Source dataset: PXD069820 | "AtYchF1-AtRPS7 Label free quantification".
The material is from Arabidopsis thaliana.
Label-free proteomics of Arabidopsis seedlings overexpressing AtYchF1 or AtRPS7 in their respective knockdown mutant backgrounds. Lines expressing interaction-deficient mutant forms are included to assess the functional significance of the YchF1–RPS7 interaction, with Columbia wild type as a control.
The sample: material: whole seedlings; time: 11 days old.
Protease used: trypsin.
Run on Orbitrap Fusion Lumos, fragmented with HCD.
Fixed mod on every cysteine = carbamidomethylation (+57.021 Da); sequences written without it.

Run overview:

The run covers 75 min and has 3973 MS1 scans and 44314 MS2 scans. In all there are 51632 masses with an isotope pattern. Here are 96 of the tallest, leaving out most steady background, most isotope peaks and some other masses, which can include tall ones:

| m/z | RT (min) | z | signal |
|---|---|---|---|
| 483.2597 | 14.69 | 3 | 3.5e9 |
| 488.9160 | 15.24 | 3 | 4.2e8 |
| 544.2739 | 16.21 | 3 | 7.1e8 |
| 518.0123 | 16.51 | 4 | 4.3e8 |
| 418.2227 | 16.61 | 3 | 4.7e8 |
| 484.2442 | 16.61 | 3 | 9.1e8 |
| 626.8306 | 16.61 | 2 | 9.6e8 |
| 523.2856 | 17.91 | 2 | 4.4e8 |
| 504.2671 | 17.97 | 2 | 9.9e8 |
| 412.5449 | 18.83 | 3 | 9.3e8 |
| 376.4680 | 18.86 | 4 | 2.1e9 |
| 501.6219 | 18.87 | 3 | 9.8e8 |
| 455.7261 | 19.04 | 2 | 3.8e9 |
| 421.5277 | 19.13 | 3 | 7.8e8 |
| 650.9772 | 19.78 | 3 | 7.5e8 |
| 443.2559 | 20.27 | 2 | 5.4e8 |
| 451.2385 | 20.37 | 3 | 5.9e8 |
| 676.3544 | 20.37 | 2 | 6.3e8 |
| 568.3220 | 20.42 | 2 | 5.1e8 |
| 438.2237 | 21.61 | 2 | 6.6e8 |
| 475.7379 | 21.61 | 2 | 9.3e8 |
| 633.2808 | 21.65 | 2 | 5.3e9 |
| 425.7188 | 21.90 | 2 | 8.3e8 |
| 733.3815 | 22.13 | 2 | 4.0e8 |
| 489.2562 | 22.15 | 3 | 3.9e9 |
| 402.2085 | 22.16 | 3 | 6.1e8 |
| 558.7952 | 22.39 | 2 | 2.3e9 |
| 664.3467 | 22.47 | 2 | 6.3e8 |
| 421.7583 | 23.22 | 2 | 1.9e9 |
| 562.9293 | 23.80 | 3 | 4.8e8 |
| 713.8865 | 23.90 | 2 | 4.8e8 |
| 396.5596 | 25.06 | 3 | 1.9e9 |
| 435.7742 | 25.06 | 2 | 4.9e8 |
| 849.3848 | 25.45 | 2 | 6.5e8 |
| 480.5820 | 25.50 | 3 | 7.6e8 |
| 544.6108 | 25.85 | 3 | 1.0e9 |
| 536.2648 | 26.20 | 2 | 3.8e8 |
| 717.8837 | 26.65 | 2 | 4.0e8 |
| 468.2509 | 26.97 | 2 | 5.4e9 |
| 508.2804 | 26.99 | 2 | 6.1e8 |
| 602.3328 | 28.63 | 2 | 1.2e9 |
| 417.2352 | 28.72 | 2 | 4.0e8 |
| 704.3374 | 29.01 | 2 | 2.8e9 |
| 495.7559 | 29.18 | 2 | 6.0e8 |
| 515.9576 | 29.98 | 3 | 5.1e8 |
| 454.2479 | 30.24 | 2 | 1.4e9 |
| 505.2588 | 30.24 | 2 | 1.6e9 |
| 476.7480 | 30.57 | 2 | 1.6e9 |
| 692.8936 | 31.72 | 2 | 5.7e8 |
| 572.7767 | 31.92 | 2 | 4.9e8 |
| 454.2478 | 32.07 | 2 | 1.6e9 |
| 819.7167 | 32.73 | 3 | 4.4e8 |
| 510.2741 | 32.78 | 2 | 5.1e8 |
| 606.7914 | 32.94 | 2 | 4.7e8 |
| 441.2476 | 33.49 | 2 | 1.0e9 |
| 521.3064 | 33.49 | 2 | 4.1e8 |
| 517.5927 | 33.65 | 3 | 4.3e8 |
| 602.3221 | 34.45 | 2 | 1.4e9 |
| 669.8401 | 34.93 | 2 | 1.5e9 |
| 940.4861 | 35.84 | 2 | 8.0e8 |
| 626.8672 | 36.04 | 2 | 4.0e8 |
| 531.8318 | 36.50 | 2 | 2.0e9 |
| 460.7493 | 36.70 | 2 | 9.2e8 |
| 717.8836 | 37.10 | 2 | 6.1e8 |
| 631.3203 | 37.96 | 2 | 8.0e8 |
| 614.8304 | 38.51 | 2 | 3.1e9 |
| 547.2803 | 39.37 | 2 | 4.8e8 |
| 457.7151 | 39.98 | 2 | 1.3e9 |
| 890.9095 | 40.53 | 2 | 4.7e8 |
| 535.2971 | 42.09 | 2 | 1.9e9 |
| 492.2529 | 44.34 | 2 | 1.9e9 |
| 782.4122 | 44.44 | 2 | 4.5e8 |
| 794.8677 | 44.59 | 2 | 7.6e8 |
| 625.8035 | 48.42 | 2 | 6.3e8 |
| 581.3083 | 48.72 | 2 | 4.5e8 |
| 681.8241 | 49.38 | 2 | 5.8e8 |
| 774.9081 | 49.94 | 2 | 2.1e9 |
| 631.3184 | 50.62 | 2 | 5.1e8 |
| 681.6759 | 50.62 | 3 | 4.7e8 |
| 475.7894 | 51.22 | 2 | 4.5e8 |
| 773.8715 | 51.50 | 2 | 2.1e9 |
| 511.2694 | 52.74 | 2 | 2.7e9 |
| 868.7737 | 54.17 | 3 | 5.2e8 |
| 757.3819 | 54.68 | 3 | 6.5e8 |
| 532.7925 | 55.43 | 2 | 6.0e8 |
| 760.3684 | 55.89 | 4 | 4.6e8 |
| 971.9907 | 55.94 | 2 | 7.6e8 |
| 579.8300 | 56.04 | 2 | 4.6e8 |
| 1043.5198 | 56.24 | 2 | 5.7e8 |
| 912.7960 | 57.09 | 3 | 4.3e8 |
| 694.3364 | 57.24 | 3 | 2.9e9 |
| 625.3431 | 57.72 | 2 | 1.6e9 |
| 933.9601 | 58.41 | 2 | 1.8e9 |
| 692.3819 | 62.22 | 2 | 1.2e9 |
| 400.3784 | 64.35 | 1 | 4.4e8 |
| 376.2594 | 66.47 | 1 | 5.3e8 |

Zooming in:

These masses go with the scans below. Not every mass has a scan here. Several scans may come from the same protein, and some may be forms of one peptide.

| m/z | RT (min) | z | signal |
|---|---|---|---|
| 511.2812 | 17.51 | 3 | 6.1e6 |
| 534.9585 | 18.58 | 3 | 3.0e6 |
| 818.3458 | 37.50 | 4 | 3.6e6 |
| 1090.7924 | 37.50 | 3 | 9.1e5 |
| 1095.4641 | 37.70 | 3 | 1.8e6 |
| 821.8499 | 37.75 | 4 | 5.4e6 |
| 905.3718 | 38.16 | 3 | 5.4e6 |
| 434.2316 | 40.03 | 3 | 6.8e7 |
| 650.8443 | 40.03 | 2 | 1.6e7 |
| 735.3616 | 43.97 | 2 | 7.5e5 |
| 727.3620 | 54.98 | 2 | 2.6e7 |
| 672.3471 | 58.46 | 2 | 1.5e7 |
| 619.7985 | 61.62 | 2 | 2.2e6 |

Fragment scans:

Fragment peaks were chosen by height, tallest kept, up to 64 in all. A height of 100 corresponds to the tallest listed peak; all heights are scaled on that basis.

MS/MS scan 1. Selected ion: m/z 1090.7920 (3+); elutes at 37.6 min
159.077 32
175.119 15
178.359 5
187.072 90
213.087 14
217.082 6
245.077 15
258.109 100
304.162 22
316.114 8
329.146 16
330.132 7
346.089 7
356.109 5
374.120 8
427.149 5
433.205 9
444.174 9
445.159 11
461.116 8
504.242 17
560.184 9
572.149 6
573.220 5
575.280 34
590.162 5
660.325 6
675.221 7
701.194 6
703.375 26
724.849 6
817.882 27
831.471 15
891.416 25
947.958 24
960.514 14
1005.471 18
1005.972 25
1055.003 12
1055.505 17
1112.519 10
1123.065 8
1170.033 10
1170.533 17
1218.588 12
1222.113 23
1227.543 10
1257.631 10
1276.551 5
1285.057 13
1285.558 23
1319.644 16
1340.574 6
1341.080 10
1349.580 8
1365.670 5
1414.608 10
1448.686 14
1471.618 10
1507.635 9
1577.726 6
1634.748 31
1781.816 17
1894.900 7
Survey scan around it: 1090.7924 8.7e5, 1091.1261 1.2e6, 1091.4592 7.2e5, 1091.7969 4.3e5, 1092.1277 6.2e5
Peak annotations:
y1	175.12
y2	304.16
y3	433.21
y4	504.24
y5	575.28
y6	703.38
y7	831.47
y8	960.51
y10	1218.59
y11	1319.64
y11++	660.33
y12	1448.69
y12++	724.85
y13	1577.73
y14	1634.75
y14++	817.88
y15	1781.82
y15++	891.42
y16	1894.90
y16++	947.96
y17++	1005.47
y18++	1055.00
y19++	1112.52
y20++	1170.03
y21++	1227.54
y22++	1285.06
y23++	1349.58
y25++	1471.62
b2	187.07
b3	258.11
b4	329.15
b5	444.17
b6	573.22
y22-NH3++	1276.55
y23-H2O++	1340.57
y23-NH3++	1341.08
a2	159.08
internal-DE-CO	217.08
internal-DE	245.08
internal-ADE	316.11
internal-DDV	330.13
internal-DDD	346.09
internal-DEE-H2O	356.11
internal-DEE	374.12
internal-ADEE	445.16
internal-DDDD	461.12
y17++ iso1	1005.97
y18++ iso1	1055.51
y20++ iso1	1170.53
y22++ iso1	1285.56
Rank 1: DAAADEEDDDDVDLFGEETEEEKKAAEER
Estimated probability: 99%
From: Elongation factor 1-delta 1 (At1g30230, P48006)

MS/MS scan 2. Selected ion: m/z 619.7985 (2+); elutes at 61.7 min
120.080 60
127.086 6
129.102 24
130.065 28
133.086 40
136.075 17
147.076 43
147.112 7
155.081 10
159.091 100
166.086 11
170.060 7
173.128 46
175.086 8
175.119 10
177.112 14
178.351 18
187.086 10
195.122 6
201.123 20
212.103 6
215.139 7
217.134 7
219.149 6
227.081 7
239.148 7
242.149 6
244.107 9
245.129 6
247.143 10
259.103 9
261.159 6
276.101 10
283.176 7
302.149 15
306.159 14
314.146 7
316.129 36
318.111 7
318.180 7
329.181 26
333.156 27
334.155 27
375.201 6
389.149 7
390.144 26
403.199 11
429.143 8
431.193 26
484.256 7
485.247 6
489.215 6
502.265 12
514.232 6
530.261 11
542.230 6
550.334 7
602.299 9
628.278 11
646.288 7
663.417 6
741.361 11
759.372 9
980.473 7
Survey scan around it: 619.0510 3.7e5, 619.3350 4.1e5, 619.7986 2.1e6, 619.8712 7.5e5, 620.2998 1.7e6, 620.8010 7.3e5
Peak annotations:
y2	147.08
y3	333.16
b2	201.12
b3	329.18
b6	646.29
b7	759.37
b6-H2O	628.28
b7-H2O	741.36
a2	173.13
internal-MEG	318.11
internal-GLF	318.18
internal-QME	389.15
internal-MEGL	431.19
Imm-F	120.08
Imm-W	159.09
Rank 1: SIQMEGLFWGA
Estimated probability: 99%
From: Elongation factor 1-delta 1 (At1g30230, P48006) (or a close relative)

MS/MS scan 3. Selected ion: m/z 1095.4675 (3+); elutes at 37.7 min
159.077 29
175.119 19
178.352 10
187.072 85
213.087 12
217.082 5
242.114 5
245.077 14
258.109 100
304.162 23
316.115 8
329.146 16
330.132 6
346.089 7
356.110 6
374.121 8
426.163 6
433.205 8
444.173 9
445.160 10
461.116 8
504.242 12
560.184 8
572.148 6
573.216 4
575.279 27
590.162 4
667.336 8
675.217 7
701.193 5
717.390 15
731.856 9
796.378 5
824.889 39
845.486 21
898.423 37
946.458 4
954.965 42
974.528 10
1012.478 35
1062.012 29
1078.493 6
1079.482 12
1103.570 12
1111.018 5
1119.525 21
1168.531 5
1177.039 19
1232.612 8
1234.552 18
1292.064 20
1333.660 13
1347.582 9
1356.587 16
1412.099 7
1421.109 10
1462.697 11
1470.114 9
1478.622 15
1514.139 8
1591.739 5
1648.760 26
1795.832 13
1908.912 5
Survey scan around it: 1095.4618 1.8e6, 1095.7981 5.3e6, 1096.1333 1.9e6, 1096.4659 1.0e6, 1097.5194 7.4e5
Against scan 1, this peptide measures about 14.03 Da heavier. The peaks in common include that scan's b4, b5, b6, y1, y2, y3, y4 and y5. Moved by the same mass: that scan's y6 to 717.39, y7 to 845.49, y8 to 974.53, y10 to 1232.61, y11 to 1333.66.
Peak annotations:
y1	175.12
y2	304.16
y3	433.21
y4	504.24
y5	575.28
y6	717.39
y7	845.49
y8	974.53
y9	1103.57
y10	1232.61
y11	1333.66
y11++	667.34
y12	1462.70
y12++	731.86
y13	1591.74
y13++	796.38
y14	1648.76
y14++	824.89
y15	1795.83
y15++	898.42
y16	1908.91
y16++	954.97
y17++	1012.48
y18++	1062.01
y19++	1119.53
y20++	1177.04
y21++	1234.55
y22++	1292.06
y23++	1356.59
y24++	1421.11
y25++	1478.62
y26++	1514.14
b2	187.07
b3	258.11
b4	329.15
b5	444.17
b6	573.22
y16-NH3++	946.46
y19-NH3++	1111.02
y20-NH3++	1168.53
y23-H2O++	1347.58
y24-H2O++	1412.10
y25-NH3++	1470.11
b5-H2O	426.16
a2	159.08
internal-DE-CO	217.08
internal-DE	245.08
internal-ADE	316.12
internal-DDV	330.13
internal-DDD	346.09
internal-DEE-H2O	356.11
internal-DEE	374.12
internal-ADEE	445.16
internal-DDDD	461.12
Rank 1: DAAADEEDDDDVDLFGEETEEEKK(me)AAEER
Estimated probability: 90%
From: Elongation factor 1-delta 1 (At1g30230, P48006)

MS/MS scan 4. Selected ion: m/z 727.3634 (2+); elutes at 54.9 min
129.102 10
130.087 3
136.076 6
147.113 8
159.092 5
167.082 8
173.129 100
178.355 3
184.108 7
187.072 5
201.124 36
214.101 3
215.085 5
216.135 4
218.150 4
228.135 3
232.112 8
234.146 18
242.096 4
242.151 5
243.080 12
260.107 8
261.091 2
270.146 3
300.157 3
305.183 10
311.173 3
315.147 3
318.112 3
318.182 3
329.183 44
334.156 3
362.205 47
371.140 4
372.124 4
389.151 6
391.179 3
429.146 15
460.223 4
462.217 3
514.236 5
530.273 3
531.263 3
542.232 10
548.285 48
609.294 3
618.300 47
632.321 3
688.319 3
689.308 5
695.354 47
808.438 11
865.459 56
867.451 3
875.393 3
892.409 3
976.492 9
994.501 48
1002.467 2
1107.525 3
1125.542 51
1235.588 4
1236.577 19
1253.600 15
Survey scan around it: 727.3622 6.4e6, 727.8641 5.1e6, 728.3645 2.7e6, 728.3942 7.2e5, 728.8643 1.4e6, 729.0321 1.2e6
Compared with scan 2, this peptide measures about 215.13 Da heavier. The peaks in common include scan 2's b2 and b3. Shifted by that mass: scan 2's y2 to 362.21 (y4 here), y3 to 548.29 (y5 here).
Peak annotations:
y1	147.11
y2	234.15
y3	305.18
y4	362.21
y5	548.29
y6	695.35
y7	808.44
y8	865.46
y9	994.50
y10	1125.54
y11	1253.60
b2	201.12
b3	329.18
b4	460.22
y1-H2O	129.10
y1-NH3	130.09
y2-H2O	216.14
y5-H2O	530.27
y5-NH3	531.26
y9-H2O	976.49
y10-H2O	1107.53
y11-H2O	1235.59
y11-NH3	1236.58
y11-H2O++	618.30
b3-H2O	311.17
a2	173.13
internal-EG	187.07
internal-QM-CO	232.11
internal-IQ	242.15
internal-ME-H2O	243.08
internal-QM	260.11
internal-ME	261.09
internal-EGL	300.16
internal-WGA	315.15
internal-MEG	318.11
internal-GLF	318.18
internal-FW	334.16
internal-QME-H2O	371.14
internal-QME	389.15
internal-FWG	391.18
internal-FWGA	462.22
Imm-W	159.09
Rank 1: SIQMEGLFWGASK
Estimated probability: 99%
From: Elongation factor 1-delta 1 (At1g30230, P48006) (or a close relative)

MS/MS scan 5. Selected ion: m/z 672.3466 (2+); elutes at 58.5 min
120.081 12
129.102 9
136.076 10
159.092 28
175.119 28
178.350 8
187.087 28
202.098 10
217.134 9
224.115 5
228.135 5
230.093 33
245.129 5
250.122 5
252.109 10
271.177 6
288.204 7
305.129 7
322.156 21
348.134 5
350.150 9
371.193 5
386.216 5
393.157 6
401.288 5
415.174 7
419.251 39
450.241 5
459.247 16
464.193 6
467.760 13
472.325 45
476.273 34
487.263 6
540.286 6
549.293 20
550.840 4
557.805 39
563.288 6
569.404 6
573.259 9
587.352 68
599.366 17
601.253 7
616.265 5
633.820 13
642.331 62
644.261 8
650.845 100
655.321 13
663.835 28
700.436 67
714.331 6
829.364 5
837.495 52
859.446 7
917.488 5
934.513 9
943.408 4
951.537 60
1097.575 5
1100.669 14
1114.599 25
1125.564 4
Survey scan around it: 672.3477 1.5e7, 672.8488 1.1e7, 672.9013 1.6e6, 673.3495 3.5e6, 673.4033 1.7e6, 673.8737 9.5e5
Peak annotations:
y1	175.12
y2	288.20
y3	401.29
y4	472.33
y5	587.35
y6	700.44
y7	837.50
y7++	419.25
y8	951.54
y8++	476.27
y9	1114.60
y9++	557.81
b1	230.09
b2	393.16
b4	644.26
b7	943.41
y2-NH3	271.18
y8-NH3	934.51
y8-NH3++	467.76
y9-NH3	1097.58
y9-NH3++	549.29
a1	202.10
a4	616.27
precursor-NH3++	663.84
internal-NH-CO	224.12
internal-NH	252.11
internal-YNH	415.17
Imm-Y	136.08
Imm-W	159.09
Rank 1: (carb)-WYNHIDALLR
Estimated probability: 85%
Other contenders: something unlisted, probability 15%
From: Elongation factor 1-delta 1 (At1g30230, P48006)

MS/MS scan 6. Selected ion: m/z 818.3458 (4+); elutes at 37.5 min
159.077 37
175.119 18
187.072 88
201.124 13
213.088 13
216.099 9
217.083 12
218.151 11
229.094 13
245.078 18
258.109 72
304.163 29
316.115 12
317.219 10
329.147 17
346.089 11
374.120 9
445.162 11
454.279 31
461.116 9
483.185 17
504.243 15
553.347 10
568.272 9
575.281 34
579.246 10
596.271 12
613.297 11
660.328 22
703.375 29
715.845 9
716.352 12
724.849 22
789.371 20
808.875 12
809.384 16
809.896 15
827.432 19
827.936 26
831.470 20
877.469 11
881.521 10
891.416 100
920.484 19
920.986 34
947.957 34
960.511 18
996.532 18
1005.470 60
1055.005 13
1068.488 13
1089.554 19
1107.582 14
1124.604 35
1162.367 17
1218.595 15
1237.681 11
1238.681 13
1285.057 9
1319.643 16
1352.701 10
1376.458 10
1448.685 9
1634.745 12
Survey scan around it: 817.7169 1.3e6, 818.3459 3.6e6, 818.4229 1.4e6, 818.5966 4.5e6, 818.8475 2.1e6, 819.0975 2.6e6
The same neutral mass as scan 1, at another charge and at about the same time. The peaks in common include scan 1's y12, y12++, y14, y15++, y16++, y17++, y18++ and y22++.
Peak annotations:
y1	175.12
y2	304.16
y4	504.24
y5	575.28
y6	703.38
y7	831.47
y8	960.51
y9	1089.55
y10	1218.60
y11	1319.64
y11++	660.33
y12	1448.69
y12++	724.85
y13++	789.37
y14	1634.75
y15++	891.42
y16++	947.96
y17++	1005.47
y18++	1055.01
y22++	1285.06
b2	187.07
b3	258.11
b4	329.15
b11	1162.37
b13	1376.46
y12-H2O++	715.85
y14-H2O++	808.88
a2	159.08
internal-DE-CO	217.08
internal-DE	245.08
internal-ADE	316.12
internal-DDD	346.09
internal-DEE	374.12
internal-DDDD	461.12
y12-H2O++ iso1	716.35
y14-H2O++ iso1	809.38
Rank 1: DAAADEEDDDDVDLFGEETEEEKKAAEER
Estimated probability: 99%
From: Elongation factor 1-delta 1 (At1g30230, P48006)
Likely also present: GDVNNISVGSGTNIQDNTLVHVAK, charge 3, m/z 818.09; its peaks: y2 218.15, y3 317.22, y4 454.28, y5 553.35, b6 613.30, y8 881.52, y10 1124.60

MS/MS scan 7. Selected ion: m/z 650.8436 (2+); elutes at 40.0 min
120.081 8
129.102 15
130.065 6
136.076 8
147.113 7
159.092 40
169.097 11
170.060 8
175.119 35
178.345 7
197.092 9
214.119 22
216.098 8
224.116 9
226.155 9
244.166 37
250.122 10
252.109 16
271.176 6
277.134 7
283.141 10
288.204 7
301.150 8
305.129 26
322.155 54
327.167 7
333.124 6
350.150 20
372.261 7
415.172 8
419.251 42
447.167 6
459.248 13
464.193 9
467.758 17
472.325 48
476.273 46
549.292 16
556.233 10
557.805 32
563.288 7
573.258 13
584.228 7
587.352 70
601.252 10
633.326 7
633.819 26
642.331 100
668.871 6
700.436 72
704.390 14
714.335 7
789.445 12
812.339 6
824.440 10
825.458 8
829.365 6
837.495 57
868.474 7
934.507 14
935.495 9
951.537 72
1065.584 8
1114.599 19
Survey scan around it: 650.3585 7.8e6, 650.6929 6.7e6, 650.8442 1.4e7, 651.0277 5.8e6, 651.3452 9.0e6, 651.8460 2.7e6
Relative to scan 5, the neutral mass is about 43.01 Da lighter. The peaks in common include that scan's y5, y6, y7, y7++, y8, y8++, y9 and y9++. Moved by the same mass: that scan's b2 to 350.15, b4 to 601.25.
Peak annotations:
y1	175.12
y2	288.20
y4	472.33
y5	587.35
y6	700.44
y7	837.50
y7++	419.25
y8	951.54
y8++	476.27
y9	1114.60
y9++	557.81
b2	350.15
b3	464.19
b4	601.25
b5	714.34
b6	829.37
y2-NH3	271.18
y8-NH3	934.51
y8-NH3++	467.76
y9-NH3++	549.29
b3-NH3	447.17
b4-NH3	584.23
b6-NH3	812.34
a2	322.16
a4	573.26
precursor-NH3++	642.33
internal-NH-CO	224.12
internal-NH	252.11
internal-YNH	415.17
Imm-Y	136.08
Imm-W	159.09
Rank 1: WYNHIDALLR
Estimated probability: 99%
From: Elongation factor 1-delta 1 (At1g30230, P48006)
Likely also present: VNSAGIASALIQHEWKPK, charge 3, m/z 650.36; its peaks: y1 147.11, b2 214.12, y2 244.17, b3 301.15, y3 372.26, y6 824.44, y8 1065.58

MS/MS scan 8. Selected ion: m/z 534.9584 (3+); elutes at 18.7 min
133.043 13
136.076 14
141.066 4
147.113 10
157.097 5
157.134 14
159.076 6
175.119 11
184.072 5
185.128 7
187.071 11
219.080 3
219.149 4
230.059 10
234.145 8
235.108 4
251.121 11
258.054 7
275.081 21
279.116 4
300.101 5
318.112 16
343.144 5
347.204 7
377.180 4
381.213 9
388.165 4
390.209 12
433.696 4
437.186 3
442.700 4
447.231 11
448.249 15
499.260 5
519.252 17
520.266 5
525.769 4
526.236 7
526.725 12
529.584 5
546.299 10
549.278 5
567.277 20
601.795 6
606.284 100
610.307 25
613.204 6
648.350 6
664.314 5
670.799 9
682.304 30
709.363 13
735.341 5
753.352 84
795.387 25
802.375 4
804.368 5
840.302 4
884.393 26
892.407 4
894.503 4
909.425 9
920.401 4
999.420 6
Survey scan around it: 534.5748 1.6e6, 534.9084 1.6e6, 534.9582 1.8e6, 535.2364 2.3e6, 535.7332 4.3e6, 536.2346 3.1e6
Peak annotations:
y1	175.12
y4	447.23
y5	546.30
y6	709.36
y11++	610.31
b2	185.13
b9	894.50
y11-NH3++	601.80
a2	157.13
Imm-Y	136.08
Rank 1: ALAKPPTSQYVNASR
Estimated probability: 90%
From: Elongation factor 1-delta 1 (At1g30230, P48006)

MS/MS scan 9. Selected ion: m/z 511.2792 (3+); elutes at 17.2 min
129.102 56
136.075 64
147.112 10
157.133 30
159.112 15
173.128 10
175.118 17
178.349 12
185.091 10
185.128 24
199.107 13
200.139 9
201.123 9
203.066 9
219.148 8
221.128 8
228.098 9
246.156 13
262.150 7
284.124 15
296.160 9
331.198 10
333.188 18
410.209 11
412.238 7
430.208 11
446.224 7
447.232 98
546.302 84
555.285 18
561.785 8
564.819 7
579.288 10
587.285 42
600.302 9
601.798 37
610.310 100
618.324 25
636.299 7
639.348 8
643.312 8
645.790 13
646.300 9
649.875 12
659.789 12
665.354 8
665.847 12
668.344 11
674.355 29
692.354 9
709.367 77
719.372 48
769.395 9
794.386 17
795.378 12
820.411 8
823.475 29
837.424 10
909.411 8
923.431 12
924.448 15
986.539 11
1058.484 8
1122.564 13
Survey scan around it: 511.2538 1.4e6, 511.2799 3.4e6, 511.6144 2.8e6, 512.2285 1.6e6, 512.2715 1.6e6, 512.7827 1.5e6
Relative to scan 8, the neutral mass is about 71.04 Da lighter. Recurring here: that scan's y1, y4, y5, y6 and y11++. Shifted by that mass: that scan's b9 to 823.48 (b8 here).
Peak annotations:
y1	175.12
y2	262.15
y3	333.19
y4	447.23
y5	546.30
y6	709.37
y7	837.42
y8	924.45
y10	1122.56
y10++	561.79
y11++	610.31
y12++	674.36
b2	185.13
b8	823.48
b8++	412.24
b9	986.54
y4-NH3	430.21
y7-NH3	820.41
y7-H2O++	410.21
y11-NH3++	601.80
y12-H2O++	665.35
y12-NH3++	665.85
a2	157.13
internal-PT	199.11
internal-AK	200.14
internal-PPT	296.16
Imm-Y	136.08
Rank 1: LAKPPTSQYVNASR
Estimated probability: 99%
From: Elongation factor 1-delta 1 (At1g30230, P48006)

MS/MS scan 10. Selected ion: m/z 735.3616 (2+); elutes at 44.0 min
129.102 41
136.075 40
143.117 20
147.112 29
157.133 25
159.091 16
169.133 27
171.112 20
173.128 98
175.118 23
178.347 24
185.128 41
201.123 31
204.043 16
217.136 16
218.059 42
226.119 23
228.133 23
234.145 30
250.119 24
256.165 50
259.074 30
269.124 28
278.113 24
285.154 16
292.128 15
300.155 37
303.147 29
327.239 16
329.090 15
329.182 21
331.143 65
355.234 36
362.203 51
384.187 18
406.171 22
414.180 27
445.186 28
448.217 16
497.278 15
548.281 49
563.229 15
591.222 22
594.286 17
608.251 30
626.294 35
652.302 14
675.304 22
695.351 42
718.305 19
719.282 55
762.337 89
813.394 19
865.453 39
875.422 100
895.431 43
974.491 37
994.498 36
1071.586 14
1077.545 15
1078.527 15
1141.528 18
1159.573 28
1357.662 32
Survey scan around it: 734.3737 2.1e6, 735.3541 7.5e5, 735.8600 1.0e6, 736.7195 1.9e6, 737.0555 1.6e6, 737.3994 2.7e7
Against scan 4, the neutral mass is about 16.00 Da heavier. The peaks in common include that scan's b3, y1, y2, y4, y5, y6, y8 and y9. Shifted by that mass: that scan's y10 to 1141.53.
Peak annotations:
y1	147.11
y2	234.15
y4	362.20
y5	548.28
y6	695.35
y8	865.45
y9	994.50
y10	1141.53
b2	201.12
b3	329.18
y1-H2O	129.10
y11-H2O++	626.29
a2	173.13
internal-EGL	300.16
Imm-W	159.09
Rank 1: SIQM(ox)EGLFWGASK
Estimated probability: 99%
From: Elongation factor 1-delta 1 (At1g30230, P48006) (or a close relative)

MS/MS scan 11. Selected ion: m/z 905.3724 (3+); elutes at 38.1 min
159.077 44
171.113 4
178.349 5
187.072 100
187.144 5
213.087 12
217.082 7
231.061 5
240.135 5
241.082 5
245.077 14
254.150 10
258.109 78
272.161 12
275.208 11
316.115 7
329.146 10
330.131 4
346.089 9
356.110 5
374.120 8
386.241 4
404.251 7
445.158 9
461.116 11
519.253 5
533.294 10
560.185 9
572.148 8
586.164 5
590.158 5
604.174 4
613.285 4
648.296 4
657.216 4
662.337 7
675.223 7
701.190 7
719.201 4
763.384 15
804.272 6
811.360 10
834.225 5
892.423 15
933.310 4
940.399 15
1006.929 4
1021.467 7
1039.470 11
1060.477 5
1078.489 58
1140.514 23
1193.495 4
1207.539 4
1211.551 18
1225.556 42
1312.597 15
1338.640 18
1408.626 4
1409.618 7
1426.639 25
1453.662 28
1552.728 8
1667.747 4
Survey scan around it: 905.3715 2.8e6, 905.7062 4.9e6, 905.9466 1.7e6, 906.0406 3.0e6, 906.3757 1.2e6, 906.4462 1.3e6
Against scan 6, the neutral mass is about 556.26 Da lighter. Shared peaks include that scan's b2, b3 and b4. Moved by the same mass: that scan's y7 to 275.21 (y2 here), y8 to 404.25 (y3 here), y9 to 533.29 (y4 here), y10 to 662.34 (y5 here), y11 to 763.38 (y6 here).
Peak annotations:
y2	275.21
y3	404.25
y4	533.29
y5	662.34
y6	763.38
y7	892.42
y8	1021.47
y9	1078.49
y10	1225.56
y10++	613.29
y11	1338.64
y12	1453.66
y13	1552.73
y14	1667.75
y17++	1006.93
y20++	1193.50
b2	187.07
b3	258.11
b4	329.15
y3-H2O	386.24
y9-H2O	1060.48
y10-H2O	1207.54
y16-H2O++	940.40
a2	159.08
internal-DE-CO	217.08
internal-DD	231.06
internal-DE	245.08
internal-ADE	316.12
internal-DDV	330.13
internal-DDD	346.09
internal-DEE-H2O	356.11
internal-DEE	374.12
internal-ADEE	445.16
internal-DDDD	461.12
Rank 1: DAAADEEDDDDVDLFGEETEEEKK
Estimated probability: 99%
From: Elongation factor 1-delta 1 (At1g30230, P48006)
Likely also present: GITINTATVEYETENR, charge 2, m/z 905.95; its peaks: b2 171.11, b3 272.16, y4 519.25, y5 648.30, y6 811.36, y8 1039.47, y9 1140.51, y10 1211.55, y11 1312.60, y12 1426.64

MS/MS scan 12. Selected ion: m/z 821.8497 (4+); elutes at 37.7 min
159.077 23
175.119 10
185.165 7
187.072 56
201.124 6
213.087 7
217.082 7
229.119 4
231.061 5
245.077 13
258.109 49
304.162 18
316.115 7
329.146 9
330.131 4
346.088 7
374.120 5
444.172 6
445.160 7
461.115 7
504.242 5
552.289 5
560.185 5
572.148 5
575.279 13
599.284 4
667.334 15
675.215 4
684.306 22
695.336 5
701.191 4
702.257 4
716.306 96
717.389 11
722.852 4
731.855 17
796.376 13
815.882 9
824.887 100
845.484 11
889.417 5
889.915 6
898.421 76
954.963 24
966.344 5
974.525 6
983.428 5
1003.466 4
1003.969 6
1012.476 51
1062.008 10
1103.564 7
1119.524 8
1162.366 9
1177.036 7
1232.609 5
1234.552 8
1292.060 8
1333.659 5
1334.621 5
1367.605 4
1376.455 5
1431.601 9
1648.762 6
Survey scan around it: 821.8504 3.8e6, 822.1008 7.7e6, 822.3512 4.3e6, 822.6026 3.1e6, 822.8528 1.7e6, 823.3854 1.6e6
The same neutral mass as scan 3, in a different charge state and at about the same time. Recurring here: that scan's y15++, y16++, y17++, y18++, y19++, y20++, y21++ and y22++.
Peak annotations:
y1	175.12
y2	304.16
y4	504.24
y5	575.28
y6	717.39
y7	845.48
y8	974.53
y9	1103.56
y9++	552.29
y10	1232.61
y11	1333.66
y11++	667.33
y12++	731.86
y13++	796.38
y14	1648.76
y14++	824.89
y15++	898.42
y15+++	599.28
y16++	954.96
y17++	1012.48
y18++	1062.01
y19++	1119.52
y20++	1177.04
y21++	1234.55
y22++	1292.06
b2	187.07
b3	258.11
b4	329.15
b5	444.17
b7	702.26
b11	1162.37
b13	1376.46
y12-H2O++	722.85
y14-H2O++	815.88
y15-H2O++	889.42
y15-NH3++	889.92
y17-H2O++	1003.47
y17-NH3++	1003.97
a2	159.08
internal-DL-CO	201.12
internal-DE-CO	217.08
internal-DL	229.12
internal-DD	231.06
internal-DE	245.08
internal-ADE	316.12
internal-DDV	330.13
internal-DDD	346.09
internal-DEE	374.12
internal-ADEE	445.16
internal-DDDD	461.12
Rank 1: DAAADEEDDDDVDLFGEETEEEKK(me)AAEER
Estimated probability: 85%
Other contenders: something unlisted, probability 15%
From: Elongation factor 1-delta 1 (At1g30230, P48006)

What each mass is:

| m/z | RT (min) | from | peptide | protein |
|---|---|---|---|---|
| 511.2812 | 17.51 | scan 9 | LAKPPTSQYVNASR | At1g30230 |
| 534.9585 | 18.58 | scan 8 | ALAKPPTSQYVNASR | At1g30230 |
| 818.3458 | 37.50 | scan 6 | DAAADEEDDDDVDLFGEETEEEKKAAEER | At1g30230 |
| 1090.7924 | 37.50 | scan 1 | DAAADEEDDDDVDLFGEETEEEKKAAEER | At1g30230 |
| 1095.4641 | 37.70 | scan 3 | DAAADEEDDDDVDLFGEETEEEKK(me)AAEER | At1g30230 |
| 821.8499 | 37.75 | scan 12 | DAAADEEDDDDVDLFGEETEEEKK(me)AAEER | At1g30230 |
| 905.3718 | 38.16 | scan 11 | DAAADEEDDDDVDLFGEETEEEKK | At1g30230 |
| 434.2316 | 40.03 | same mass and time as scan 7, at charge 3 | WYNHIDALLR | At1g30230 |
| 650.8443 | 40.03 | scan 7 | WYNHIDALLR | At1g30230 |
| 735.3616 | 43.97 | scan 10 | SIQM(ox)EGLFWGASK | At1g30230 (or a close relative) |
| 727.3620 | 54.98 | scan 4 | SIQMEGLFWGASK | At1g30230 (or a close relative) |
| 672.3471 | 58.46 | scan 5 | (carb)-WYNHIDALLR | At1g30230 |
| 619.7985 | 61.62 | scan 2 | SIQMEGLFWGA | At1g30230 (or a close relative) |

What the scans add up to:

- Scans 1, 2, 3, 4, 5, 6, 7, 8, 9, 10, 11 and 12: 7 peptides of Elongation factor 1-delta 1 (At1g30230, P48006). These scans cover residues 41-65, 99-127 and 167-179 of its 231 residues. 2 of the peptides could also come from a close relative.